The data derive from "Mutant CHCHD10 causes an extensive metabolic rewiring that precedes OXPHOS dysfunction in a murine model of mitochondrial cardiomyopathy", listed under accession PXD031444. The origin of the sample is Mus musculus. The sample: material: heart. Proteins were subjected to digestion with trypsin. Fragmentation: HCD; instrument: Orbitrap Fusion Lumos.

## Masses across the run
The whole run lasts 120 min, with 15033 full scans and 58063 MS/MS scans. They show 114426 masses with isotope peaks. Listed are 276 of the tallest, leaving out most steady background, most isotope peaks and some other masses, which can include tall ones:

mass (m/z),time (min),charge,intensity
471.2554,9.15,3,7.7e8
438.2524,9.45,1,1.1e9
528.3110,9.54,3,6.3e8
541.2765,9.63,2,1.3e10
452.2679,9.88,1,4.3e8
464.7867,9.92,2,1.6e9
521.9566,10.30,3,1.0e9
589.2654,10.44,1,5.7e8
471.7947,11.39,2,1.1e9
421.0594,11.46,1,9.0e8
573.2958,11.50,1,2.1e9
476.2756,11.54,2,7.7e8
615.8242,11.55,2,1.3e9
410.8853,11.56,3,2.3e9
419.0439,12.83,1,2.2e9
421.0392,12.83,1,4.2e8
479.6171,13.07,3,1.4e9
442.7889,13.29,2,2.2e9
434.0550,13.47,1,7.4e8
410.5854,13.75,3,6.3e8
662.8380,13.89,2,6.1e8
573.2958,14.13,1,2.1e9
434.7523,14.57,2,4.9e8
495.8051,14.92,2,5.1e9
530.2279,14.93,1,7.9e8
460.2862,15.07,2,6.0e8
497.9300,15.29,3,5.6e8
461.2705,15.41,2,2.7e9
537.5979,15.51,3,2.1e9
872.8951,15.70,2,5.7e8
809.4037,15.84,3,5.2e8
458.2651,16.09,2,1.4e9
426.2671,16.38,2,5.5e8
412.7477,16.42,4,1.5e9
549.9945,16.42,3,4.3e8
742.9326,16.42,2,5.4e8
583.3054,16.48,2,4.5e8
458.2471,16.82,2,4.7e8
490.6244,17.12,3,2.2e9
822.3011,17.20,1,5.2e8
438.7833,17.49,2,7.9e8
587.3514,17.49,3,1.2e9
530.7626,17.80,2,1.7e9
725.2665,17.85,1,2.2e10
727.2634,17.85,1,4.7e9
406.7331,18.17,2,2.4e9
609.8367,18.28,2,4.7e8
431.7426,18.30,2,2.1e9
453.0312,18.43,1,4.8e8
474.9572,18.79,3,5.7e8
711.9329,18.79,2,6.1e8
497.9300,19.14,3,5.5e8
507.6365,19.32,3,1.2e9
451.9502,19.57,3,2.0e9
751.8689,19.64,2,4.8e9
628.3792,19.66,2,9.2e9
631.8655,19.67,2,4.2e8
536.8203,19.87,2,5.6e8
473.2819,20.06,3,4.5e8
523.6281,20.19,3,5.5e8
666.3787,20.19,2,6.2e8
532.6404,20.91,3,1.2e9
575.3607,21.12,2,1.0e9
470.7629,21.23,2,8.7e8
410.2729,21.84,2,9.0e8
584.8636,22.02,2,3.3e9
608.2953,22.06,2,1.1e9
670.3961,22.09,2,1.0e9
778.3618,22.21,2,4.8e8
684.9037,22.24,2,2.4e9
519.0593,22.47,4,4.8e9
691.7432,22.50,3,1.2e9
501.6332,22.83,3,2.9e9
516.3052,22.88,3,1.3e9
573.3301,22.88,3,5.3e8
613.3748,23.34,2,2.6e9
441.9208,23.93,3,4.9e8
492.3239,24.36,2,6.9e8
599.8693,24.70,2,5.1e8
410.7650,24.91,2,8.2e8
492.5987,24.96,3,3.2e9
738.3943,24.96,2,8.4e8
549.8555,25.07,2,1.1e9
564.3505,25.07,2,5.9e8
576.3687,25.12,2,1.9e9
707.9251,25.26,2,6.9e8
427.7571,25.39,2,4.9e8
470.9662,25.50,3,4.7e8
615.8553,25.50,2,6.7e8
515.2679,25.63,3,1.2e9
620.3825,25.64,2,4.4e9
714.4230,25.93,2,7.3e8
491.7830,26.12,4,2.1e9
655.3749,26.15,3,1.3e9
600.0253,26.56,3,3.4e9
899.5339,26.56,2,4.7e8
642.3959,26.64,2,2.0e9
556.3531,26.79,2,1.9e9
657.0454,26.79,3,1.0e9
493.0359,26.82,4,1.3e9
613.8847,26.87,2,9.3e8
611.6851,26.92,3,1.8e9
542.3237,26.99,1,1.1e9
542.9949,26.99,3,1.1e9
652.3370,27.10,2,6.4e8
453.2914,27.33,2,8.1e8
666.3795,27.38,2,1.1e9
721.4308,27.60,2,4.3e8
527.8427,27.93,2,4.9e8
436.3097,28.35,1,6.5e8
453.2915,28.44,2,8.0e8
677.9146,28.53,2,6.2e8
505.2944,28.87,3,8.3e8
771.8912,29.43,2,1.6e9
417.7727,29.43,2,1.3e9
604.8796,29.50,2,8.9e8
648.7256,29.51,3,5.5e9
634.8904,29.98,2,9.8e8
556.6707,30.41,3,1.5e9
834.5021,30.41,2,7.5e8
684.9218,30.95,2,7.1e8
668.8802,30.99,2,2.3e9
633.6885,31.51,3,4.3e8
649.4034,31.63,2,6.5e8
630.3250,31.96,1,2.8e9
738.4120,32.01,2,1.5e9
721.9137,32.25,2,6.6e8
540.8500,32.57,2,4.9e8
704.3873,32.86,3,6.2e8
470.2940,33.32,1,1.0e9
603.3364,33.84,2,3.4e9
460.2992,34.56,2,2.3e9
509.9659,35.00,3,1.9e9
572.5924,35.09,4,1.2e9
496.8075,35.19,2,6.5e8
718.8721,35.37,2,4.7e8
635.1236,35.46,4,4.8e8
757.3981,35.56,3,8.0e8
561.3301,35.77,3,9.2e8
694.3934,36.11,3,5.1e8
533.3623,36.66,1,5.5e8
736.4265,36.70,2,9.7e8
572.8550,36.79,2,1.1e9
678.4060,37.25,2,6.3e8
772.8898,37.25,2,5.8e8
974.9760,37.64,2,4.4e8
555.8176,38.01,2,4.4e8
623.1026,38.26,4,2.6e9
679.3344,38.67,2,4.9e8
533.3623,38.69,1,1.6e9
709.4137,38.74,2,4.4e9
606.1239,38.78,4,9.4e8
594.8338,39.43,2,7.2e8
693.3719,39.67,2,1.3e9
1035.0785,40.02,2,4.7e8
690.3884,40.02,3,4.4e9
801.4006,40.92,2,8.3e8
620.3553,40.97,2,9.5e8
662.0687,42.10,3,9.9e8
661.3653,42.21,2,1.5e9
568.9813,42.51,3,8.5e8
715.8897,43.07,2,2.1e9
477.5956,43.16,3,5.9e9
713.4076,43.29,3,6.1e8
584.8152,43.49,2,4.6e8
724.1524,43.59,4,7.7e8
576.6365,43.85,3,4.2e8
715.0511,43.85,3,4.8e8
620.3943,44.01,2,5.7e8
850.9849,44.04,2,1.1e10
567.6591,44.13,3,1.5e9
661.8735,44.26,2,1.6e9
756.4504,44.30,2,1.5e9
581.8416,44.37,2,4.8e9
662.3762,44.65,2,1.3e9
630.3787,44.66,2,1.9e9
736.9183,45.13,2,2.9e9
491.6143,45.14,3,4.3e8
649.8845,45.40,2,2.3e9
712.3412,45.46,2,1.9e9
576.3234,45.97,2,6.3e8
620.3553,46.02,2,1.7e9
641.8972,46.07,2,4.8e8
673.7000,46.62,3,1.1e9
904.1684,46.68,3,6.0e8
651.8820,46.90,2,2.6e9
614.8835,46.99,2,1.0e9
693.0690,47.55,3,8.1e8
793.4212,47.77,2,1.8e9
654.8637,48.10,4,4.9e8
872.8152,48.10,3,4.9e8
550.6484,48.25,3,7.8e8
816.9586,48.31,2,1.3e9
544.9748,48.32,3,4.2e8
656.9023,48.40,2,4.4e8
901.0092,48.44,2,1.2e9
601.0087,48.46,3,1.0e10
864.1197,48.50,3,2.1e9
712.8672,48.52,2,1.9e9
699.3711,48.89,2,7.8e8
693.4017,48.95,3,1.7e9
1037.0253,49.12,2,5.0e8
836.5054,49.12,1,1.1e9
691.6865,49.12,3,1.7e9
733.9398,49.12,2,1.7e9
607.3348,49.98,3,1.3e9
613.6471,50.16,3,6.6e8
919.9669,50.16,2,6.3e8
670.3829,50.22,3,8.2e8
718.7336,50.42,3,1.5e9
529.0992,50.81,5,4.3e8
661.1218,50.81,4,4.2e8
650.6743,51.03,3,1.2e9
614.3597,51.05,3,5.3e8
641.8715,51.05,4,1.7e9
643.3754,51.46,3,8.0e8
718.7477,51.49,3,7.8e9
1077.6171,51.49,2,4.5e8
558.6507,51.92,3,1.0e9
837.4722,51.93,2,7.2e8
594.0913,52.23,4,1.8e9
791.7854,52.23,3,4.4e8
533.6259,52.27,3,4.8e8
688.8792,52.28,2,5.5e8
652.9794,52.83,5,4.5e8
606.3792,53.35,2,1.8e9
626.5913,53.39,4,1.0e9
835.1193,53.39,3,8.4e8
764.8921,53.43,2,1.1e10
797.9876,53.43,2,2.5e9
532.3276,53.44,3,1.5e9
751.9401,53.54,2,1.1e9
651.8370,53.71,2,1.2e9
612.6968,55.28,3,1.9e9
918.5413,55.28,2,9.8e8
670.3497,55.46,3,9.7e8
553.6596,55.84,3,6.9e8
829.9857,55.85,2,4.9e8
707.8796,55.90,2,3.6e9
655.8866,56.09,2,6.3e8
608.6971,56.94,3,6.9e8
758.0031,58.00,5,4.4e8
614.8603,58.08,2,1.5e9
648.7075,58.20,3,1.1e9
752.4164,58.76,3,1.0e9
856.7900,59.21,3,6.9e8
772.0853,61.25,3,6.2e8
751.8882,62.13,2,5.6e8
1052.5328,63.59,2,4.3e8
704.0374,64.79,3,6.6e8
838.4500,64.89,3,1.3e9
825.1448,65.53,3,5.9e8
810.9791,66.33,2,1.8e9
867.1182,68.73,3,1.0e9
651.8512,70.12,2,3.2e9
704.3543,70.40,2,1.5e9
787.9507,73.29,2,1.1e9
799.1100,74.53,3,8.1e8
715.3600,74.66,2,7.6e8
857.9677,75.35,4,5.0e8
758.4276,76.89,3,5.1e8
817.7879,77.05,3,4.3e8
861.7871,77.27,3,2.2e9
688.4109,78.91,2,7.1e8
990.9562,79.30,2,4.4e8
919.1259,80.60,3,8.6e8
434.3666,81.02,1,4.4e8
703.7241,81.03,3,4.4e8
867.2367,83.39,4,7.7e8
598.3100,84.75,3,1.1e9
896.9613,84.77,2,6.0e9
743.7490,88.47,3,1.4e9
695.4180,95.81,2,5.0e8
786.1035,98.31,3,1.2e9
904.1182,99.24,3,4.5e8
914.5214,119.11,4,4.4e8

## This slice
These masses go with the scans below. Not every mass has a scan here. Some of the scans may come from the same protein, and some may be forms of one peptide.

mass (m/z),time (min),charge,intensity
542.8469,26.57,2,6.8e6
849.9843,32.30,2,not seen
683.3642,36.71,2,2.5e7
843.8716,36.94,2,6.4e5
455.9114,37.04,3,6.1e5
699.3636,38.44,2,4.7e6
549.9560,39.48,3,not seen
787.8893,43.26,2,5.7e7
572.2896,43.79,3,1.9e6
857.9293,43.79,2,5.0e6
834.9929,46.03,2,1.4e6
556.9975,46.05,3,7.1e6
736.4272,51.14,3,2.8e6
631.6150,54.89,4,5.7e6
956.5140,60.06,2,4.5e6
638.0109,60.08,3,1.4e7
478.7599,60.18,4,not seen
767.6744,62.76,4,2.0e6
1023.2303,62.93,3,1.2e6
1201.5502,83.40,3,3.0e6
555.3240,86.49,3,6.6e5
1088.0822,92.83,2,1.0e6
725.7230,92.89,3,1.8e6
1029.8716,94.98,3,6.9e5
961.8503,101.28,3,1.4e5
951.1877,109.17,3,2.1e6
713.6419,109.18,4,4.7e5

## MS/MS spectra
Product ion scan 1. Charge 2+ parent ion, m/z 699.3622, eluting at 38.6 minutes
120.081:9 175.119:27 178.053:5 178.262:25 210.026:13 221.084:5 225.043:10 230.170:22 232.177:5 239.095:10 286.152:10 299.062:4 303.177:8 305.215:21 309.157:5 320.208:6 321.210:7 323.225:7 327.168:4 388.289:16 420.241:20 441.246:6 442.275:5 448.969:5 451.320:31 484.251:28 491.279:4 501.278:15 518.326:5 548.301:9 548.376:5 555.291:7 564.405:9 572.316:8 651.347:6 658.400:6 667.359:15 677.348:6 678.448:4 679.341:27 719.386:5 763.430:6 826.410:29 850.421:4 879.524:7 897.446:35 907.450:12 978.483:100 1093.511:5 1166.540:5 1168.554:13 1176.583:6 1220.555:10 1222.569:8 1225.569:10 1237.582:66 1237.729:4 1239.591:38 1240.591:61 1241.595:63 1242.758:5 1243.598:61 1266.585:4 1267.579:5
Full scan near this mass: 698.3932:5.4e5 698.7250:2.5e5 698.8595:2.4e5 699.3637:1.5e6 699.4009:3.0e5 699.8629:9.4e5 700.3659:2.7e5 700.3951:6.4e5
Potential peptides: {"[+304.2071]-DAGMFAPTQR": 0.99}
Source protein: Choline-phosphate cytidylyltransferase A (Pcyt1a, P49586)
Annotated peaks: 120.081 = immonium F | 175.119 = y1 | 286.152 = y2-NH3 | 303.177 = y2 | 305.215 = cleaved tag | 309.157 = internal PTQ-H2O | 327.168 = internal PTQ | 420.241 = b1 | 484.251 = y4-NH3 | 491.279 = b2 | 501.278 = y4 | 548.301 = b3 | 555.291 = y5-NH3 | 572.316 = y5 | 651.347 = a4 | 679.341 = b4 | 719.386 = y6 | 826.410 = b5 | 850.421 = y7 | 897.446 = b6 | 907.450 = y8 | 978.483 = y9

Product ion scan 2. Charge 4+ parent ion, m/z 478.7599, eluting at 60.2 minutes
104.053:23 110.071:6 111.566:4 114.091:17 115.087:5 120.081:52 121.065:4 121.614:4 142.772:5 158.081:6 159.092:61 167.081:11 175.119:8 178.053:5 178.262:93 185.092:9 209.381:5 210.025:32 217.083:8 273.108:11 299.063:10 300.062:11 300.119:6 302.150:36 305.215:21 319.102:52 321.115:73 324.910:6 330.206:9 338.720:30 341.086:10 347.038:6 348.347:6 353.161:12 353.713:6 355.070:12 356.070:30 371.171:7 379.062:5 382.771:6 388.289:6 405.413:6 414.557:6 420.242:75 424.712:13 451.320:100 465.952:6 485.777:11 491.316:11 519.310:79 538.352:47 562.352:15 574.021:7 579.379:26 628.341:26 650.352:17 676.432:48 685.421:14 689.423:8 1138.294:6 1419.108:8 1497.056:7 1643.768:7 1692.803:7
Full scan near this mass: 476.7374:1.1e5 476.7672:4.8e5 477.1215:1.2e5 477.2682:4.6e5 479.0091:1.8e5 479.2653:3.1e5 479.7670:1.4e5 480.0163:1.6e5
Potential peptides: {"[+304.2071]-DVMTDPSWPQK[+304.2071]": 0.99}
Source protein: Collagen alpha-1(XV) chain (Col15a1, O35206)
Annotated peaks: 104.053 = immonium M | 159.092 = immonium W | 300.119 = internal DPS | 305.215 = cleaved tag | 330.206 = y3-NH3^2 | 338.720 = y3^2 | 353.161 = internal PSW-H2O | 371.171 = internal PSW | 420.242 = b1 | 451.320 = y1 | 491.316 = a2 | 519.310 = b2 | 562.352 = y2-NH3 | 579.379 = y2 | 650.352 = b3 | 676.432 = y3

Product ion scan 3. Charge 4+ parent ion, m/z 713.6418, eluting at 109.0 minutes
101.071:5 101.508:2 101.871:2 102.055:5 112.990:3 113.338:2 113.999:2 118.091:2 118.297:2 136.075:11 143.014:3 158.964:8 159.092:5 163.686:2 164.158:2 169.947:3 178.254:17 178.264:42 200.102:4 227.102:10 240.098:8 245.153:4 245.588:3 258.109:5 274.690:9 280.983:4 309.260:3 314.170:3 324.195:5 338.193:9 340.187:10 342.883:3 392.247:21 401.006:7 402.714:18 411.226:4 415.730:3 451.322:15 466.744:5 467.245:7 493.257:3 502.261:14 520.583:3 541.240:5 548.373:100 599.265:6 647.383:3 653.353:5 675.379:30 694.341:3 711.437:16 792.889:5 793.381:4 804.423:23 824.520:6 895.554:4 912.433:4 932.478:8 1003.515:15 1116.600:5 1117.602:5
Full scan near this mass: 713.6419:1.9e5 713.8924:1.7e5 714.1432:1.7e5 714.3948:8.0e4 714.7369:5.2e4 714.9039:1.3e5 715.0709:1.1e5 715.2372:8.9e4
Potential peptides: {"[+304.2071]-SPWEQAIGSDPELLEALYPK[+304.2071]": 0.99}
Source protein: Myozenin-2 (Myoz2, Q9JJW5)
Annotated peaks: 101.071 = immonium Q | 102.055 = immonium E | 136.075 = immonium Y | 159.092 = immonium W | 200.102 = internal QA | 227.102 = internal PE | 240.098 = internal EQ-H2O | 258.109 = internal EQ | 274.690 = y2^2 | 314.170 = internal LEA | 340.187 = internal PEL | 392.247 = b1 | 451.322 = y1 | 541.240 = internal PWEQ | 548.373 = y2 | 647.383 = a3 | 653.353 = internal PELLEA | 675.379 = b3 | 711.437 = y3 | 804.423 = b4 | 824.520 = y4 | 895.554 = y5 | 932.478 = b5 | 1003.515 = b6 | 1116.600 = b7 | 1117.602 = b7 13C

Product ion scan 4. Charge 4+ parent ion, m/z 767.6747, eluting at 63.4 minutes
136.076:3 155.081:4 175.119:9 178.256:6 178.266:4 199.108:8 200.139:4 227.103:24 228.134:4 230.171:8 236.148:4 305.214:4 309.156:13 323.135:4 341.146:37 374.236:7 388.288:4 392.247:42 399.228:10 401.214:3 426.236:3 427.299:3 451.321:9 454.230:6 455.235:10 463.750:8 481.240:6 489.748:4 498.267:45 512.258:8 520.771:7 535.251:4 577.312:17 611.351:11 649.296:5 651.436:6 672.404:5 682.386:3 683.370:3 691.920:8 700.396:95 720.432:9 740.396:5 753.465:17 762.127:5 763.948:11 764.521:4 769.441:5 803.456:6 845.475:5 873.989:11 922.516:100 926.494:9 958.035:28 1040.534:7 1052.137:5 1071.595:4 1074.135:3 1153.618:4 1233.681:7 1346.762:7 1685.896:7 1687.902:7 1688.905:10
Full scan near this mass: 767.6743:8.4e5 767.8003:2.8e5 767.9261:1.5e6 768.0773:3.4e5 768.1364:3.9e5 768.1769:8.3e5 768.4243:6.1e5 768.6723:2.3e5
Potential peptides: {"[+304.2071]-SPPNPENIAPGYSGPLK[+304.2071]EIPPER": 0.99}
Source protein: Myozenin-2 (Myoz2, Q9JJW5)
Annotated peaks: 136.076 = immonium Y | 155.081 = internal PG | 175.119 = y1 | 199.108 = internal PE-CO | 200.139 = internal NI-CO | 227.103 = internal PE | 228.134 = internal NI | 305.214 = cleaved tag | 309.156 = internal PPN | 323.135 = internal NPE-H2O | 341.146 = internal NPE | 392.247 = b1 | 401.214 = y3 | 454.230 = internal PENI | 481.240 = y4-NH3 | 498.267 = y4 | 535.251 = internal PPNPE | 611.351 = y5 | 649.296 = internal PPNPEN | 672.404 = a4 | 682.386 = b4-H2O | 683.370 = b4-NH3 | 691.920 = y9^2 | 700.396 = b4 | 720.432 = y10^2 | 740.396 = y6 | 763.948 = y11^2 | 845.475 = y12^2 | 873.989 = y13^2 | 922.516 = y14^2 | 926.494 = b6 | 958.035 = y15^2 | 1040.534 = b7 | 1071.595 = y17^2 | 1153.618 = b8

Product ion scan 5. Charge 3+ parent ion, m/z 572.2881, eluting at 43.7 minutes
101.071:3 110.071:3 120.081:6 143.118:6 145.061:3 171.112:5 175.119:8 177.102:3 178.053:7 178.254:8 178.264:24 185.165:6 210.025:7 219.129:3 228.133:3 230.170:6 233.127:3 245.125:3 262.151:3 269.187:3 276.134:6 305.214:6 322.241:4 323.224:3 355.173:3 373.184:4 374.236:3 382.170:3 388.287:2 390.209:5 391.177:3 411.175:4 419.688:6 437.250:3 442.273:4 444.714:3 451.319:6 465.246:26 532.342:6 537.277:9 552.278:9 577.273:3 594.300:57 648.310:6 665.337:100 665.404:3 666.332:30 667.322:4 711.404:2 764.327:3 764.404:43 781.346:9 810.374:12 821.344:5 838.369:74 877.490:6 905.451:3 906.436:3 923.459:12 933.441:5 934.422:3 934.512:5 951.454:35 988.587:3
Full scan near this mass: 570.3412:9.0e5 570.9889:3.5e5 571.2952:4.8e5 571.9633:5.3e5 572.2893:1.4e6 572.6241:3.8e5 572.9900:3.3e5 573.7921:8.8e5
Potential peptides: {"[+304.2071]-C[+57.0215]SNN[+0.9840]GLVAGFQSR": 0.98}
Source protein: Dermatopontin (Dpt, Q9QZZ6)
Annotated peaks: 101.071 = immonium Q | 120.081 = immonium F | 143.118 = internal GL-CO | 171.112 = internal GL | 175.119 = y1 | 228.133 = internal VAG | 245.125 = y2-NH3 | 262.151 = y2 | 276.134 = internal FQ | 305.214 = cleaved tag | 373.184 = y3-NH3 | 390.209 = y3 | 437.250 = a1 | 465.246 = b1 | 537.277 = y4 | 552.278 = b2 | 577.273 = y5-NH3 | 594.300 = y5 | 648.310 = b3-H2O | 665.337 = y6 | 764.327 = b4-NH3 | 764.404 = y7 | 781.346 = b4 | 810.374 = a5 | 821.344 = b5-NH3 | 838.369 = b5 | 877.490 = y8 | 923.459 = a6 | 933.441 = b6-H2O | 934.422 = b6-NH3 | 934.512 = y9 | 951.454 = b6

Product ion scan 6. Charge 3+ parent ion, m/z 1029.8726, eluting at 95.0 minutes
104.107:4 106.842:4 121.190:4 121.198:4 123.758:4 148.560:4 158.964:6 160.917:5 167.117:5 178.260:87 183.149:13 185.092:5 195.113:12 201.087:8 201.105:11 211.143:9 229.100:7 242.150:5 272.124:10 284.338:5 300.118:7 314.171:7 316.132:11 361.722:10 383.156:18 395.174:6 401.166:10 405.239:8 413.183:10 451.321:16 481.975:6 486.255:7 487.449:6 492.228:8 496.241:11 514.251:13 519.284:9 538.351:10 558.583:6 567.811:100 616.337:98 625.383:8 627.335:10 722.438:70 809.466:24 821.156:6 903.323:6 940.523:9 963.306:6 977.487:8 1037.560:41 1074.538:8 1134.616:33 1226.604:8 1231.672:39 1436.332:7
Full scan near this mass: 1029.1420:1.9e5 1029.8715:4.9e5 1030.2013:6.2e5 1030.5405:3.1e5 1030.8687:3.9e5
Potential peptides: {"EAEALLQSMGLTTDSPIVPPPMSPSSK[+304.2071]": 0.99}
Source protein: Cytoplasmic dynein 1 intermediate chain 2 (Dync1i2, O88487)
Annotated peaks: 167.117 = internal PP-CO | 183.149 = internal PI-CO | 185.092 = internal SP | 195.113 = internal PP | 201.087 = b2 | 201.105 = internal PM-CO | 211.143 = internal PI | 229.100 = internal PM | 242.150 = internal LQ | 272.124 = internal AEA | 300.118 = internal DSP | 314.171 = internal EAL | 316.132 = internal PMS | 361.722 = y4^2 | 383.156 = b4-H2O | 401.166 = b4 | 405.239 = y5^2 | 413.183 = internal PPMS | 451.321 = y1 | 486.255 = a5 | 496.241 = b5-H2O | 514.251 = b5 | 519.284 = y7^2 | 538.351 = y2 | 567.811 = y8^2 | 616.337 = y9^2 | 625.383 = y3 | 627.335 = b6 | 722.438 = y4 | 809.466 = y5 | 1037.560 = y7 | 1134.616 = y8 | 1226.604 = b12-H2O | 1231.672 = y9

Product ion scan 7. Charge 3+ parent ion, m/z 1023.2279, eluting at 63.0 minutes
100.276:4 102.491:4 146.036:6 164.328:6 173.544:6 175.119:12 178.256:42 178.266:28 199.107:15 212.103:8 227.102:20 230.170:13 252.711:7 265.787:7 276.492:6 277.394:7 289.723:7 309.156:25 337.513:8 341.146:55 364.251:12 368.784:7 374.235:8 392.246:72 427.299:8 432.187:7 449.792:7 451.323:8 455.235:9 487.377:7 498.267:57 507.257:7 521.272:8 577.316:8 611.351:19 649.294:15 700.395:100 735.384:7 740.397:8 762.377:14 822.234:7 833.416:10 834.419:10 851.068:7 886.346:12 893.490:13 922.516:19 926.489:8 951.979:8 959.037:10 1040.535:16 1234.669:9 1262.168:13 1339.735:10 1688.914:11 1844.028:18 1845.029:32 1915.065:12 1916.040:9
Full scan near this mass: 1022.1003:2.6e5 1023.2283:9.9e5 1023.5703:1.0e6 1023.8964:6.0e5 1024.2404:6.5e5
The same neutral mass as scan 4, at another charge and at about the same time. Recurring here: scan 4's b4, b6, b7, y1, y4, y5, y6 and y14^2.
Potential peptides: {"[+304.2071]-SPPNPENIAPGYSGPLK[+304.2071]EIPPER": 0.90}
Source protein: Myozenin-2 (Myoz2, Q9JJW5)
Annotated peaks: 175.119 = y1 | 309.156 = internal PPN | 341.146 = internal NPE | 364.251 = a1 | 392.246 = b1 | 498.267 = y4 | 611.351 = y5 | 649.294 = internal PPNPEN | 700.395 = b4 | 740.397 = y6 | 922.516 = y14^2 | 926.489 = b6 | 1040.535 = b7 | 1844.028 = y14 | 1845.029 = y14 13C | 1915.065 = y15

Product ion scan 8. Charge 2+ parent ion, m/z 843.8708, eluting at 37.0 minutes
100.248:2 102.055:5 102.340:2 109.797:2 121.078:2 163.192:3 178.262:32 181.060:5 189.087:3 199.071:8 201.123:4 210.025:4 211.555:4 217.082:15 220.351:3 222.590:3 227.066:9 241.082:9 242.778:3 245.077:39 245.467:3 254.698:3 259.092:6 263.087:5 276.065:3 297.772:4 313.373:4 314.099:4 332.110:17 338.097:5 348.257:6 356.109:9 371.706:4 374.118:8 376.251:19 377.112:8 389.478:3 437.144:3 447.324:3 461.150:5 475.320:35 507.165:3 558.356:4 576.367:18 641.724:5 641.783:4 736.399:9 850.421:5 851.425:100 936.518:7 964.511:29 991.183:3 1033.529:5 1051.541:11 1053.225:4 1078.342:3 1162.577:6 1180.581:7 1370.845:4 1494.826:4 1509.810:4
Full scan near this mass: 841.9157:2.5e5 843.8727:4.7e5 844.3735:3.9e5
Potential peptides: {"[+304.2071]-AVTC[+57.0215]DISEDEED": 0.99}
Source protein: Choline-phosphate cytidylyltransferase A (Pcyt1a, P49586)
Annotated peaks: 102.055 = immonium E | 189.087 = internal SE-CO | 199.071 = internal SE-H2O | 201.123 = internal VT | 217.082 = internal SE | 241.082 = internal EE-H2O | 245.077 = y2-H2O | 259.092 = internal EE | 263.087 = y2 | 276.065 = internal C[+57.0215]D | 314.099 = internal SED-H2O | 332.110 = internal SED | 348.257 = a1 | 374.118 = y3-H2O | 376.251 = b1 | 377.112 = internal TC[+57.0215]D | 447.324 = a2 | 461.150 = internal SEDE | 475.320 = b2 | 558.356 = b3-H2O | 576.367 = b3 | 736.399 = b4 | 851.425 = b5 | 936.518 = a6 | 964.511 = b6 | 1033.529 = b7-H2O | 1051.541 = b7 | 1162.577 = b8-H2O | 1180.581 = b8

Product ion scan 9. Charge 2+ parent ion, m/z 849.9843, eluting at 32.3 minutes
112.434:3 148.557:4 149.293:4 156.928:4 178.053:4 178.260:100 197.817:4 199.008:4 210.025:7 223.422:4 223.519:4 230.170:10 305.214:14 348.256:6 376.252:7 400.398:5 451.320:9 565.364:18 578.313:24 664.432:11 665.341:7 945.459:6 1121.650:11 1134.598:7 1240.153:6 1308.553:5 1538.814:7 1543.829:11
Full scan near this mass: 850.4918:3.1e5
Potential peptides: {"[+304.2071]-ASDSPSSVVNK[+304.2071]": 0.99}
Source protein: DDB1 and CUL4 associated factor 6 (Dcaf6, A0A0A6YW54)
Annotated peaks: 305.214 = cleaved tag | 348.256 = a1 | 376.252 = b1 | 451.320 = y1 | 565.364 = y2 | 578.313 = b3 | 664.432 = y3 | 665.341 = b4 | 1121.650 = y8 | 1134.598 = b9

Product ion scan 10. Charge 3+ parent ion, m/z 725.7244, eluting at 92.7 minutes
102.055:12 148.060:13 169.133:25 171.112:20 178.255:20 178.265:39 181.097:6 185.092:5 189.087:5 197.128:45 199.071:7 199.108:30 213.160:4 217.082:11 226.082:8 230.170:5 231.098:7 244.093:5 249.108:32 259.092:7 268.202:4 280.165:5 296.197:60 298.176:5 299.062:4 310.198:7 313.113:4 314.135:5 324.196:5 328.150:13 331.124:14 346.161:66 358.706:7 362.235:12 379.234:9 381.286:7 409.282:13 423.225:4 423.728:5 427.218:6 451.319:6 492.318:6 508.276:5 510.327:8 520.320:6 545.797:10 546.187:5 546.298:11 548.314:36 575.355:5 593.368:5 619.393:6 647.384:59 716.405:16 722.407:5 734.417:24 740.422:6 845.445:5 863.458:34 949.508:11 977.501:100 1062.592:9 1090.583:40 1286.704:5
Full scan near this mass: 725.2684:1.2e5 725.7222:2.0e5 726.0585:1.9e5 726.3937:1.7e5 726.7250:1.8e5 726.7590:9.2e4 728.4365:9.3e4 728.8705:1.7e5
Potential peptides: {"[+304.2071]-GWVSENIPVVITTEPTE": 0.99}
Source protein: Myozenin-2 (Myoz2, Q9JJW5)
Annotated peaks: 102.055 = immonium E | 148.060 = y1 | 169.133 = internal PV-CO | 171.112 = internal PT-CO | 181.097 = internal PT-H2O | 189.087 = internal SE-CO | 197.128 = internal PV | 199.071 = internal SE-H2O | 199.108 = internal PT | 213.160 = internal VI | 217.082 = internal SE | 226.082 = internal EN-H2O | 231.098 = y2-H2O | 244.093 = internal EN | 249.108 = y2 | 296.197 = internal PVV | 313.113 = internal SEN-H2O | 328.150 = y3-H2O | 331.124 = internal SEN | 346.161 = y3 | 362.235 = b1 | 409.282 = internal IPVV | 510.327 = internal PVVIT | 520.320 = a2 | 548.314 = b2 | 619.393 = a3 | 647.384 = b3 | 716.405 = b4-H2O | 734.417 = b4 | 845.445 = b5-H2O | 863.458 = b5 | 949.508 = a6 | 977.501 = b6 | 1062.592 = a7 | 1090.583 = b7 | 1286.704 = b9

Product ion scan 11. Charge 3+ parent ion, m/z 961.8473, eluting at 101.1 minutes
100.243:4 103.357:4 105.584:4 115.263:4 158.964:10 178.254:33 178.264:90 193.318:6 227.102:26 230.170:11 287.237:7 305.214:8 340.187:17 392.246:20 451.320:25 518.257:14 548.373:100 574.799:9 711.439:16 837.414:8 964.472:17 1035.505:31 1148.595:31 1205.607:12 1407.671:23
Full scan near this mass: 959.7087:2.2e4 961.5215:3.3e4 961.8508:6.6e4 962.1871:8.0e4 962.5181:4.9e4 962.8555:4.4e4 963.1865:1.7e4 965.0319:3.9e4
Potential peptides: {"[+304.2071]-SPW[+31.9898]EQAIGSDPELLEALYPK[+304.2071]": 0.35}
Source protein: Myozenin-2 (Myoz2, Q9JJW5), if the peptide is right
Annotated peaks: 227.102 = internal PE | 305.214 = cleaved tag | 340.187 = internal PEL | 392.246 = b1 | 451.320 = y1 | 548.373 = y2 | 711.439 = y3 | 964.472 = b5 | 1035.505 = b6 | 1148.595 = b7 | 1205.607 = b8 | 1407.671 = b10

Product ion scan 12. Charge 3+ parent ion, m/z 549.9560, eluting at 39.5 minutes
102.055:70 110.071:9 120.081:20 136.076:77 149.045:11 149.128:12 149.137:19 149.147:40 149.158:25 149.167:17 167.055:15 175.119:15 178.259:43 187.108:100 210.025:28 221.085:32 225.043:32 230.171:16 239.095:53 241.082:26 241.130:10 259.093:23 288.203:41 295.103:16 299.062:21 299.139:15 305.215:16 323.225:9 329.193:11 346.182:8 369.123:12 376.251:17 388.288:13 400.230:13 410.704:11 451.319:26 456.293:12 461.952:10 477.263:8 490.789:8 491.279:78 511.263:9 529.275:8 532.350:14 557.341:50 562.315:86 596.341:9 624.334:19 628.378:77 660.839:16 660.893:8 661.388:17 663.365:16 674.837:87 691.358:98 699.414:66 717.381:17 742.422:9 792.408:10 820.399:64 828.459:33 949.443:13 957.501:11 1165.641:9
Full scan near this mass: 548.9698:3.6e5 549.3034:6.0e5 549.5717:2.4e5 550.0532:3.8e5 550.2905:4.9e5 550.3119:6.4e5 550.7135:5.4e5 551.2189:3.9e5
Potential peptides: {"[+304.2071]-ADAEEEAATRIPA": 0.99}
Source protein: Cytoplasmic dynein 1 intermediate chain 2 (Dync1i2, O88487)
Annotated peaks: 102.055 = immonium E | 187.108 = y2 | 241.082 = internal EE-H2O | 259.093 = internal EE | 305.215 = cleaved tag | 329.193 = internal ATR | 376.251 = b1 | 400.230 = internal AATR | 456.293 = y4 | 491.279 = b2 | 557.341 = y5 | 562.315 = b3 | 628.378 = y6 | 663.365 = a4 | 674.837 = b10^2 | 691.358 = b4 | 699.414 = y7 | 792.408 = a5 | 820.399 = b5 | 828.459 = y8 | 949.443 = b6 | 957.501 = y9

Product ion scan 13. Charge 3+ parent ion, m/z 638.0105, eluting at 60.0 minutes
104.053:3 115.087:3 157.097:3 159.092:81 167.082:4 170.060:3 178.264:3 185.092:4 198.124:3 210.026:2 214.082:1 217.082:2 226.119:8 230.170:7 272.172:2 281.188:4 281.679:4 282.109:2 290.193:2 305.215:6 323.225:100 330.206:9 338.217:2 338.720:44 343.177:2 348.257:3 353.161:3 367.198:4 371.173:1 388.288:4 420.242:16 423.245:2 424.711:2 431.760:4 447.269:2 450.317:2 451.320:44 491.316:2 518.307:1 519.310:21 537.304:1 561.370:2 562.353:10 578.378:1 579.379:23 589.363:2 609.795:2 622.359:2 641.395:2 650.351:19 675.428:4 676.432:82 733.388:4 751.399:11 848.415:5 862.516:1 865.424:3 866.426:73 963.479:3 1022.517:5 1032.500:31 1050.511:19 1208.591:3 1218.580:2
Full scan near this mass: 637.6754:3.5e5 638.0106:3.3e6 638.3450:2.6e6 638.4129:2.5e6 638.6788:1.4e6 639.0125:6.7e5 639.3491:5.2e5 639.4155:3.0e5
The same neutral mass as scan 2, in a different charge state and at about the same time. Recurring here: scan 2's b1, b2, b3, y1, y2, y3 and y3^2.
Potential peptides: {"[+304.2071]-DVMTDPSWPQK[+304.2071]": 0.99}
Source protein: Collagen alpha-1(XV) chain (Col15a1, O35206)
Annotated peaks: 104.053 = immonium M | 157.097 = internal PS-CO | 159.092 = immonium W | 167.082 = internal PS-H2O | 185.092 = internal PS | 198.124 = internal PQ-CO | 217.082 = internal TD | 226.119 = internal PQ | 281.679 = y2-NH3^2 | 290.193 = y2^2 | 305.215 = cleaved tag | 330.206 = y3-NH3^2 | 338.720 = y3^2 | 353.161 = internal PSW-H2O | 371.173 = internal PSW | 420.242 = b1 | 423.245 = y4-NH3^2 | 431.760 = y4^2 | 451.320 = y1 | 491.316 = a2 | 519.310 = b2 | 561.370 = y2-H2O | 562.353 = y2-NH3 | 579.379 = y2 | 622.359 = a3 | 650.351 = b3 | 676.432 = y3 | 733.388 = b4-H2O | 751.399 = b4 | 848.415 = b5-H2O | 862.516 = y4 | 866.426 = b5 | 963.479 = b6 | 1022.517 = a7 | 1032.500 = b7-H2O | 1050.511 = b7 | 1218.580 = b8-H2O

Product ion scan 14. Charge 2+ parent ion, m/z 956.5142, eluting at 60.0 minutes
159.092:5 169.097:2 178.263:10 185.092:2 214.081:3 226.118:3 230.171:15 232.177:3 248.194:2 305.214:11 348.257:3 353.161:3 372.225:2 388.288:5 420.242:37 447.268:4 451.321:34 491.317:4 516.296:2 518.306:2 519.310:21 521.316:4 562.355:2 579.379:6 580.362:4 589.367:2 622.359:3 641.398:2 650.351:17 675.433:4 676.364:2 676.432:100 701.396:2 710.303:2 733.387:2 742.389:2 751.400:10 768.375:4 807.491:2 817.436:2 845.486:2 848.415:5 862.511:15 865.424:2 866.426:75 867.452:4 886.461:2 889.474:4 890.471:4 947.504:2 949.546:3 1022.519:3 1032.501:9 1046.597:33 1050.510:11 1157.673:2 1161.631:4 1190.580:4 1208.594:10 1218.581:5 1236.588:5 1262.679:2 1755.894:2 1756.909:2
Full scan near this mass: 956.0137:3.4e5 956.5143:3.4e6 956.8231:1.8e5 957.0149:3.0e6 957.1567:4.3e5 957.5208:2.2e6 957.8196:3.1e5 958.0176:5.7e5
Same neutral mass as scan 2, at another charge and at about the same time. Recurring here: scan 2's b1, b2, b3, y1, y2 and y3.
Potential peptides: {"[+304.2071]-DVMTDPSWPQK[+304.2071]": 0.99}
Source protein: Collagen alpha-1(XV) chain (Col15a1, O35206)
Annotated peaks: 159.092 = immonium W | 185.092 = internal PS | 226.118 = internal PQ | 305.214 = cleaved tag | 420.242 = b1 | 451.321 = y1 | 491.317 = a2 | 519.310 = b2 | 562.355 = y2-NH3 | 579.379 = y2 | 622.359 = a3 | 650.351 = b3 | 676.432 = y3 | 733.387 = b4-H2O | 751.400 = b4 | 845.486 = y4-NH3 | 848.415 = b5-H2O | 862.511 = y4 | 866.426 = b5 | 947.504 = prec-H2O^2 | 949.546 = y5 | 1022.519 = a7 | 1032.501 = b7-H2O | 1046.597 = y6 | 1050.510 = b7 | 1161.631 = y7 | 1208.594 = a8 | 1218.581 = b8-H2O | 1236.588 = b8 | 1262.679 = y8

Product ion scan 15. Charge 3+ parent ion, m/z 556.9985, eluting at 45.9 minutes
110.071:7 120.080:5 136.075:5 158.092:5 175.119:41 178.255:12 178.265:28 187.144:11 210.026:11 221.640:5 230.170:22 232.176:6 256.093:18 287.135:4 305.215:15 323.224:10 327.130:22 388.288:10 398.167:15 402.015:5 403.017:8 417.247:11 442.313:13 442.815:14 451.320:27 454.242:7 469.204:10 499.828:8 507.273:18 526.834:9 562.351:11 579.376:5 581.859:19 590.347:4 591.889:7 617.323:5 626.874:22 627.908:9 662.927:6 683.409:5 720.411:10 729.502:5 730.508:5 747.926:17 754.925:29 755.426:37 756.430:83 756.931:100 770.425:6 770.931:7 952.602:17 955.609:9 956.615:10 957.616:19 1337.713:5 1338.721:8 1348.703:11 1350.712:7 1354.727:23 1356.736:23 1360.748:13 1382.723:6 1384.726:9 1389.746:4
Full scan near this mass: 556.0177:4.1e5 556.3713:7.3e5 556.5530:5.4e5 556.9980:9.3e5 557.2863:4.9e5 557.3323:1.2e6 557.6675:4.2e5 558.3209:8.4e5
Potential peptides: {"[+304.2071]-SDLK[+304.2071]AELER": 0.99}
Source protein: Cytoplasmic dynein 1 intermediate chain 2 (Dync1i2, O88487) (or a close relative)
Annotated peaks: 158.092 = y1-NH3 | 175.119 = y1 | 287.135 = y2-NH3 | 305.215 = cleaved tag | 417.247 = y3 | 507.273 = b2 | 526.834 = b4^2 | 562.351 = b5^2 | 581.859 = y7^2 | 617.323 = y5 | 626.874 = b6^2 | 683.409 = b7^2

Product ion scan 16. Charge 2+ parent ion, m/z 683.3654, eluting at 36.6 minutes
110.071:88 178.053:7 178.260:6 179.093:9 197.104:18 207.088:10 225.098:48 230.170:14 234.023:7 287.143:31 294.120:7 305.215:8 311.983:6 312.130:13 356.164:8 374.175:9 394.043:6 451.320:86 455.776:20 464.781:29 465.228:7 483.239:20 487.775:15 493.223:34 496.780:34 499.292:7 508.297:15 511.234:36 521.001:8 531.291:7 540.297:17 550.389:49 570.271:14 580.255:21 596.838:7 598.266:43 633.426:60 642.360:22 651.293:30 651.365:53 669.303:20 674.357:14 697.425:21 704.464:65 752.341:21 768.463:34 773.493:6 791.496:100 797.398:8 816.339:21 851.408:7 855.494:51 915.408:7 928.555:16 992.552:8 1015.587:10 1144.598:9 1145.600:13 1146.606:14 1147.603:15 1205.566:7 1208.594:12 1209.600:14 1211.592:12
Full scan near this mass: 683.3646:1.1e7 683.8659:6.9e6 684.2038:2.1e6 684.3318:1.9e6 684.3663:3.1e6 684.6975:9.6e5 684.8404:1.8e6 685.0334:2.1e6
Potential peptides: {"[+42.0106]-MLSHSAM[+15.9949]VK[+304.2071]": 0.99}
Source protein: Myozenin-2 (Myoz2, Q9JJW5)
Annotated peaks: 110.071 = immonium H | 197.104 = internal SH-CO | 207.088 = internal SH-H2O | 225.098 = internal SH | 287.143 = b2 | 294.120 = internal SHS-H2O | 305.215 = cleaved tag | 312.130 = internal SHS | 356.164 = b3-H2O | 374.175 = b3 | 451.320 = y1 | 464.781 = y6-CH4SO^2 | 483.239 = a4 | 487.775 = y6-H2O^2 | 493.223 = b4-H2O | 496.780 = y6^2 | 508.297 = y7-CH4SO^2 | 511.234 = b4 | 531.291 = y7-H2O^2 | 540.297 = y7^2 | 550.389 = y2 | 570.271 = a5 | 580.255 = b5-H2O | 596.838 = y8^2 | 598.266 = b5 | 633.426 = y3-CH4SO | 651.293 = b6-H2O | 651.365 = prec-CH4SO^2 | 669.303 = b6 | 674.357 = prec-H2O^2 | 697.425 = y3 | 704.464 = y4-CH4SO | 752.341 = b7-CH4SO | 768.463 = y4 | 791.496 = y5-CH4SO | 816.339 = b7 | 851.408 = b8-CH4SO | 855.494 = y5 | 915.408 = b8 | 928.555 = y6-CH4SO | 992.552 = y6 | 1015.587 = y7-CH4SO

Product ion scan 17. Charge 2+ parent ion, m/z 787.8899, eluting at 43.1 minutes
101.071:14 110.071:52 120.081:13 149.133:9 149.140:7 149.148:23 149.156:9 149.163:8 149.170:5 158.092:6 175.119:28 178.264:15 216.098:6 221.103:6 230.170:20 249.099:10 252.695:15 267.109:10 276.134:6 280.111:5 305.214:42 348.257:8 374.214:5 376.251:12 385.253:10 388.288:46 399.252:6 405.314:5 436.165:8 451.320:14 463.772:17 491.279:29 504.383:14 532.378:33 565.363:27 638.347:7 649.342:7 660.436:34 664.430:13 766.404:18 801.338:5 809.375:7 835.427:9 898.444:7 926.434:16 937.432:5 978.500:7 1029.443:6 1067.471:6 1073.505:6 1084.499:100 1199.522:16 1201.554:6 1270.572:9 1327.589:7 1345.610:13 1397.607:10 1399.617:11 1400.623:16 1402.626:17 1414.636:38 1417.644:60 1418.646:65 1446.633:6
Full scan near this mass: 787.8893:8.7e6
Potential peptides: {"[+304.2071]-ADFQC[+57.0215]FQQAR": 0.99}
Source protein: Collagen alpha-1(XV) chain (Col15a1, O35206) (or a close relative)
Annotated peaks: 101.071 = immonium Q | 120.081 = immonium F | 158.092 = y1-NH3 | 175.119 = y1 | 305.214 = cleaved tag | 348.257 = a1 | 374.214 = y3 | 376.251 = b1 | 436.165 = internal FQC[+57.0215] | 491.279 = b2 | 638.347 = b3 | 649.342 = y5 | 766.404 = b4 | 809.375 = y6 | 898.444 = a5 | 926.434 = b5 | 937.432 = y7 | 1067.471 = y8-NH3 | 1073.505 = b6 | 1084.499 = y8 | 1199.522 = y9 | 1201.554 = b7

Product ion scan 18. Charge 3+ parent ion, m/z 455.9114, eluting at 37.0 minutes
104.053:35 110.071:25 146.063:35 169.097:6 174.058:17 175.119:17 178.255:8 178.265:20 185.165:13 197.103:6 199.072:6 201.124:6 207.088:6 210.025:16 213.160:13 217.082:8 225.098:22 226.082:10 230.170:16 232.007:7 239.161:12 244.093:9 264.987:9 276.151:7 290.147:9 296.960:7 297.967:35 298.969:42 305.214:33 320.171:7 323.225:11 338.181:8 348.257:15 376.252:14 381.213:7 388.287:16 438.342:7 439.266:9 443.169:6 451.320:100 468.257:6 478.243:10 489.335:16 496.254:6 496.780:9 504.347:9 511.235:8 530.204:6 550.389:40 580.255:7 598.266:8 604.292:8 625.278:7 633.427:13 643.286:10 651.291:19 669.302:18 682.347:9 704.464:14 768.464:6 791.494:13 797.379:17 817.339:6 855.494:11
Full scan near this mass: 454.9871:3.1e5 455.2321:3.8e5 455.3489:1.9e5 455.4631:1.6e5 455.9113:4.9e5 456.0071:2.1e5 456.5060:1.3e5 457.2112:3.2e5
The same neutral mass as scan 16, at another charge and at about the same time. Shared peaks include scan 16's b4, b5, b6, y1, y2, y4, y5 and y6^2.
Potential peptides: {"[+42.0106]-MLSHSAM[+15.9949]VK[+304.2071]": 0.99}
Source protein: Myozenin-2 (Myoz2, Q9JJW5)
Annotated peaks: 104.053 = immonium M | 110.071 = immonium H | 146.063 = a1 | 174.058 = b1 | 305.214 = cleaved tag | 320.171 = internal LSH-H2O | 338.181 = internal LSH | 443.169 = internal HSAM[+15.9949] | 451.320 = y1 | 496.780 = y6^2 | 511.235 = b4 | 550.389 = y2 | 580.255 = b5-H2O | 598.266 = b5 | 633.427 = y3-CH4SO | 651.291 = b6-H2O | 669.302 = b6 | 704.464 = y4-CH4SO | 768.464 = y4 | 791.494 = y5-CH4SO | 855.494 = y5

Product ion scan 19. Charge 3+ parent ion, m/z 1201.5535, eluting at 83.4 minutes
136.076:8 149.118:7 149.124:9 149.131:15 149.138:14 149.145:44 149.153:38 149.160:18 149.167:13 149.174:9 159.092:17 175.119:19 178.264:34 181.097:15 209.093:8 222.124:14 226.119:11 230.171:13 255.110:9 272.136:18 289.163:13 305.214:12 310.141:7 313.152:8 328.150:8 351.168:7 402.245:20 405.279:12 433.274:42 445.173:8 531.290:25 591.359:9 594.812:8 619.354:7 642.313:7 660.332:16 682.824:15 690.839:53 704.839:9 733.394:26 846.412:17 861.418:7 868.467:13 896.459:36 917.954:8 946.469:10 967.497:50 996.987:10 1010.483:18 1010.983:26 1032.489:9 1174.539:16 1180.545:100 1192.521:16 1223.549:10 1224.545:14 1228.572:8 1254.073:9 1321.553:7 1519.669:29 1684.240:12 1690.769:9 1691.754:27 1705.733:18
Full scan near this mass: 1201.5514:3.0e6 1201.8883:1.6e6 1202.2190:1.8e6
Potential peptides: {"[+304.2071]-QWNYAC[+57.0215]M[+15.9949]PTPQSLGEPTEC[+57.0215]WWEEINR": 0.90}
Source protein: Dermatopontin (Dpt, Q9QZZ6)
Annotated peaks: 136.076 = immonium Y | 159.092 = immonium W | 175.119 = y1 | 272.136 = y2-NH3 | 289.163 = y2 | 305.214 = cleaved tag | 310.141 = internal EPT-H2O | 313.152 = internal PQS | 328.150 = internal EPT | 402.245 = y3 | 405.279 = a1 | 433.274 = b1 | 445.173 = internal WEE | 531.290 = y4 | 591.359 = a2 | 619.354 = b2 | 660.332 = y5 | 733.394 = b3 | 846.412 = y6 | 868.467 = a4 | 896.459 = b4 | 967.497 = b5 | 1032.489 = y7 | 1192.521 = y8 | 1519.669 = y11 | 1705.733 = y13

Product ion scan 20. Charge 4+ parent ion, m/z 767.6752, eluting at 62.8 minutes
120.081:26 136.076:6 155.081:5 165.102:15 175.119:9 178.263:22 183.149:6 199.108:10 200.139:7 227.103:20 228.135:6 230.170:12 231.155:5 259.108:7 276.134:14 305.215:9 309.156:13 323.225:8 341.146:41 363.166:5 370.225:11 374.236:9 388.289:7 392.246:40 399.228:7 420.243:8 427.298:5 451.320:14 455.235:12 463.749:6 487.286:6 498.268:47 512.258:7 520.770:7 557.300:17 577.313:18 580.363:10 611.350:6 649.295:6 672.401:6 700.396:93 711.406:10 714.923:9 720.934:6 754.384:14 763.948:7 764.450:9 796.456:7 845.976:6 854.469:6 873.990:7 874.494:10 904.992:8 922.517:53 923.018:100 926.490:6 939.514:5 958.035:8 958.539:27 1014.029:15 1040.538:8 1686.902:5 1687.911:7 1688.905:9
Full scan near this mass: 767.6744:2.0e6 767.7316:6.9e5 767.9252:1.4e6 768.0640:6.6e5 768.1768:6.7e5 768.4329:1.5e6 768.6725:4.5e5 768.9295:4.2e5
Same precursor as scan 4. The peaks in common include that scan's b7, y1, y4, y5, y11^2, y13^2, y14^2 and y15^2.
Potential peptides: {"[+304.2071]-SPPNPENIAPGYSGPLK[+304.2071]EIPPER": 0.99}
Source protein: Myozenin-2 (Myoz2, Q9JJW5)
Annotated peaks: 136.076 = immonium Y | 175.119 = y1 | 305.215 = cleaved tag | 309.156 = internal PPN | 341.146 = internal NPE | 392.246 = b1 | 498.268 = y4 | 611.350 = y5 | 649.295 = internal PPNPEN | 672.401 = a4 | 700.396 = b4 | 763.948 = y11^2 | 764.450 = y11^2 13C | 873.990 = y13^2 | 874.494 = y13^2 13C | 922.517 = y14^2 | 923.018 = y14^2 13C | 926.490 = b6 | 958.035 = y15^2 | 1040.538 = b7

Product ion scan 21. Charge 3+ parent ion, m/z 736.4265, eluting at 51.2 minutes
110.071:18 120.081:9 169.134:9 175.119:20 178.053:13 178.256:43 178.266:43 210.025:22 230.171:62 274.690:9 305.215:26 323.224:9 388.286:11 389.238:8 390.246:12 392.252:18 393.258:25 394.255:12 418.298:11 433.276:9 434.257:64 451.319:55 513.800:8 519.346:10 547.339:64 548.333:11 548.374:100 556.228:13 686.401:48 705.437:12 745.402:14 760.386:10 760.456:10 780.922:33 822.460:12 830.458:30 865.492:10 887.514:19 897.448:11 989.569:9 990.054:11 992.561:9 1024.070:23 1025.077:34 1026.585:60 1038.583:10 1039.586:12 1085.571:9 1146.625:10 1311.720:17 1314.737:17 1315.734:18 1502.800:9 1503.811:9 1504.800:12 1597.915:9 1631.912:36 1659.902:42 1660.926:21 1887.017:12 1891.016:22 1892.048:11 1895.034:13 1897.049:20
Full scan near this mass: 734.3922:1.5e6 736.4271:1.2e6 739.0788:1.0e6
Potential peptides: {"[+304.2071]-EIPPERFNTTAVPK[+304.2071]": 0.99}
Source protein: Myozenin-2 (Myoz2, Q9JJW5)
Annotated peaks: 120.081 = immonium F | 274.690 = y2^2 | 305.215 = cleaved tag | 434.257 = b1 | 451.319 = y1 | 513.800 = b6^2 | 519.346 = a2 | 547.339 = b2 | 548.374 = y2 | 745.402 = b10^2 | 780.922 = b11^2 | 822.460 = y12-NH3^2 | 830.458 = b12^2 | 887.514 = y13^2 | 1026.585 = b6 | 1631.912 = a12 | 1659.902 = b12 | 1660.926 = y12

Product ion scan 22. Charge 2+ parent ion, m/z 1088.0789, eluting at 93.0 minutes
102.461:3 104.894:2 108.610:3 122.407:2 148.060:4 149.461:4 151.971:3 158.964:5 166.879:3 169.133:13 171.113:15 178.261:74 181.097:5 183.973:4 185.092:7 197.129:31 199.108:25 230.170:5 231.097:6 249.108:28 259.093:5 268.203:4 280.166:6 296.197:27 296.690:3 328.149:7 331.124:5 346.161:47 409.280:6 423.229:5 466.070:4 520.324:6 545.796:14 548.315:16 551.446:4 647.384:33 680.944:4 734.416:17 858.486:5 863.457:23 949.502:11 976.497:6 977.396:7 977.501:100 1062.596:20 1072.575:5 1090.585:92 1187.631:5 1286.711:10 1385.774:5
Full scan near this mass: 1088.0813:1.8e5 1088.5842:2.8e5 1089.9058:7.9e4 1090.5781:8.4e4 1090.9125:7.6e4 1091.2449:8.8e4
The same neutral mass as scan 10, at another charge and at about the same time. The peaks in common include that scan's b4, b5, b6, b7, b9, y1, y2 and y3.
Potential peptides: {"[+304.2071]-GWVSENIPVVITTEPTE": 0.99}
Source protein: Myozenin-2 (Myoz2, Q9JJW5)
Annotated peaks: 148.060 = y1 | 169.133 = internal PV-CO | 171.113 = internal PT-CO | 181.097 = internal PT-H2O | 197.129 = internal PV | 199.108 = internal PT | 231.097 = y2-H2O | 249.108 = y2 | 296.197 = internal PVV | 328.149 = y3-H2O | 331.124 = internal SEN | 346.161 = y3 | 409.280 = internal IPVV | 520.324 = a2 | 548.315 = b2 | 647.384 = b3 | 734.416 = b4 | 863.457 = b5 | 949.502 = a6 | 977.501 = b6 | 1062.596 = a7 | 1072.575 = b7-H2O | 1090.585 = b7 | 1187.631 = b8 | 1286.711 = b9 | 1385.774 = b10

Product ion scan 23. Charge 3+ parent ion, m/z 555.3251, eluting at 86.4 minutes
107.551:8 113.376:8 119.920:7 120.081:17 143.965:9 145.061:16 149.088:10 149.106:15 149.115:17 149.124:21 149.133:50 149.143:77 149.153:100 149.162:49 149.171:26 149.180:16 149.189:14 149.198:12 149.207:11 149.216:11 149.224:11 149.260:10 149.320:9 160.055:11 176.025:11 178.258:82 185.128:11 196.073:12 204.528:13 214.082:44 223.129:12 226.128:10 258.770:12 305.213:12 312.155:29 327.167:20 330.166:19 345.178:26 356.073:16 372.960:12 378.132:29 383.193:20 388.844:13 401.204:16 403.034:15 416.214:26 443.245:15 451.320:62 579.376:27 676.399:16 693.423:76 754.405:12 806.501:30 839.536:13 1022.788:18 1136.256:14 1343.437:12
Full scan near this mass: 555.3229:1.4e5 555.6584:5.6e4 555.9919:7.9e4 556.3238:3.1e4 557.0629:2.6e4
Potential peptides: no confident match

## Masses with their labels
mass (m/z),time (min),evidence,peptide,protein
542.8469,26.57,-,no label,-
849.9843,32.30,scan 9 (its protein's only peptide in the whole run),[+304.2071]-ASDSPSSVVNK[+304.2071],Dcaf6 (rests on one peptide)
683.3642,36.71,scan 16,[+42.0106]-MLSHSAM[+15.9949]VK[+304.2071],Myoz2
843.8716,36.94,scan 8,[+304.2071]-AVTC[+57.0215]DISEDEED,Pcyt1a
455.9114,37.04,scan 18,[+42.0106]-MLSHSAM[+15.9949]VK[+304.2071],Myoz2
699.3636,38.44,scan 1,[+304.2071]-DAGMFAPTQR,Pcyt1a
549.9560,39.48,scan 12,[+304.2071]-ADAEEEAATRIPA,Dync1i2
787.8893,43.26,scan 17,[+304.2071]-ADFQC[+57.0215]FQQAR,Col15a1 (or a close relative)
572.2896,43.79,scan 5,[+304.2071]-C[+57.0215]SNN[+0.9840]GLVAGFQSR,Dpt
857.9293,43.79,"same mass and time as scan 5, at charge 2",[+304.2071]-C[+57.0215]SNN[+0.9840]GLVAGFQSR,Dpt
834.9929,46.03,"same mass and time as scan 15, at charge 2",[+304.2071]-SDLK[+304.2071]AELER,Dync1i2 (or a close relative)
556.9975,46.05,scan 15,[+304.2071]-SDLK[+304.2071]AELER,Dync1i2 (or a close relative)
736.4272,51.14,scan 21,[+304.2071]-EIPPERFNTTAVPK[+304.2071],Myoz2
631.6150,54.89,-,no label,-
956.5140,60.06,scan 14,[+304.2071]-DVMTDPSWPQK[+304.2071],Col15a1
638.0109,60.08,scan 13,[+304.2071]-DVMTDPSWPQK[+304.2071],Col15a1
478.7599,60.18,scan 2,[+304.2071]-DVMTDPSWPQK[+304.2071],Col15a1
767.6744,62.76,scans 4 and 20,[+304.2071]-SPPNPENIAPGYSGPLK[+304.2071]EIPPER,Myoz2
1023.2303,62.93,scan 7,[+304.2071]-SPPNPENIAPGYSGPLK[+304.2071]EIPPER,Myoz2
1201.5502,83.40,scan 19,[+304.2071]-QWNYAC[+57.0215]M[+15.9949]PTPQSLGEPTEC[+57.0215]WWEEINR,Dpt
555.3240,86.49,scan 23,no label,-
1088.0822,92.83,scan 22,[+304.2071]-GWVSENIPVVITTEPTE,Myoz2
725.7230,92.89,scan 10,[+304.2071]-GWVSENIPVVITTEPTE,Myoz2
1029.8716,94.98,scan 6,EAEALLQSMGLTTDSPIVPPPMSPSSK[+304.2071],Dync1i2
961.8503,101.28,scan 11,[+304.2071]-SPW[+31.9898]EQAIGSDPELLEALYPK[+304.2071] (only a guess),"Myoz2, if the peptide is right"
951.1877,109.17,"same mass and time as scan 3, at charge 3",[+304.2071]-SPWEQAIGSDPELLEALYPK[+304.2071],Myoz2
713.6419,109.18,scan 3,[+304.2071]-SPWEQAIGSDPELLEALYPK[+304.2071],Myoz2

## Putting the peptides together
- Scans 1 and 8: 2 peptides of Choline-phosphate cytidylyltransferase A (Pcyt1a, P49586). These scans cover residues 187-196 and 356-367 of its 367 residues.
- Scans 2, 13, 14 and 17: 2 peptides of Collagen alpha-1(XV) chain (Col15a1, O35206). These scans cover residues 1212-1221 and 1290-1300 of its 1367 residues. 1 of the peptides could also come from a close relative.
- Scans 3, 4, 7, 10, 16, 18, 20, 21 and 22: 5 peptides of Myozenin-2 (Myoz2, Q9JJW5). These scans cover residues 1-9, 116-146, 150-169 and 238-254 of its 264 residues. Scan 11 may belong here too.
- Scans 5 and 19: 2 peptides of Dermatopontin (Dpt, Q9QZZ6). These scans cover residues 72-97 and 106-118 of its 201 residues.
- Scans 6, 12 and 15: 3 peptides of Cytoplasmic dynein 1 intermediate chain 2 (Dync1i2, O88487). These scans cover residues 5-13, 59-85 and 600-612 of its 612 residues. 1 of the peptides could also come from a close relative.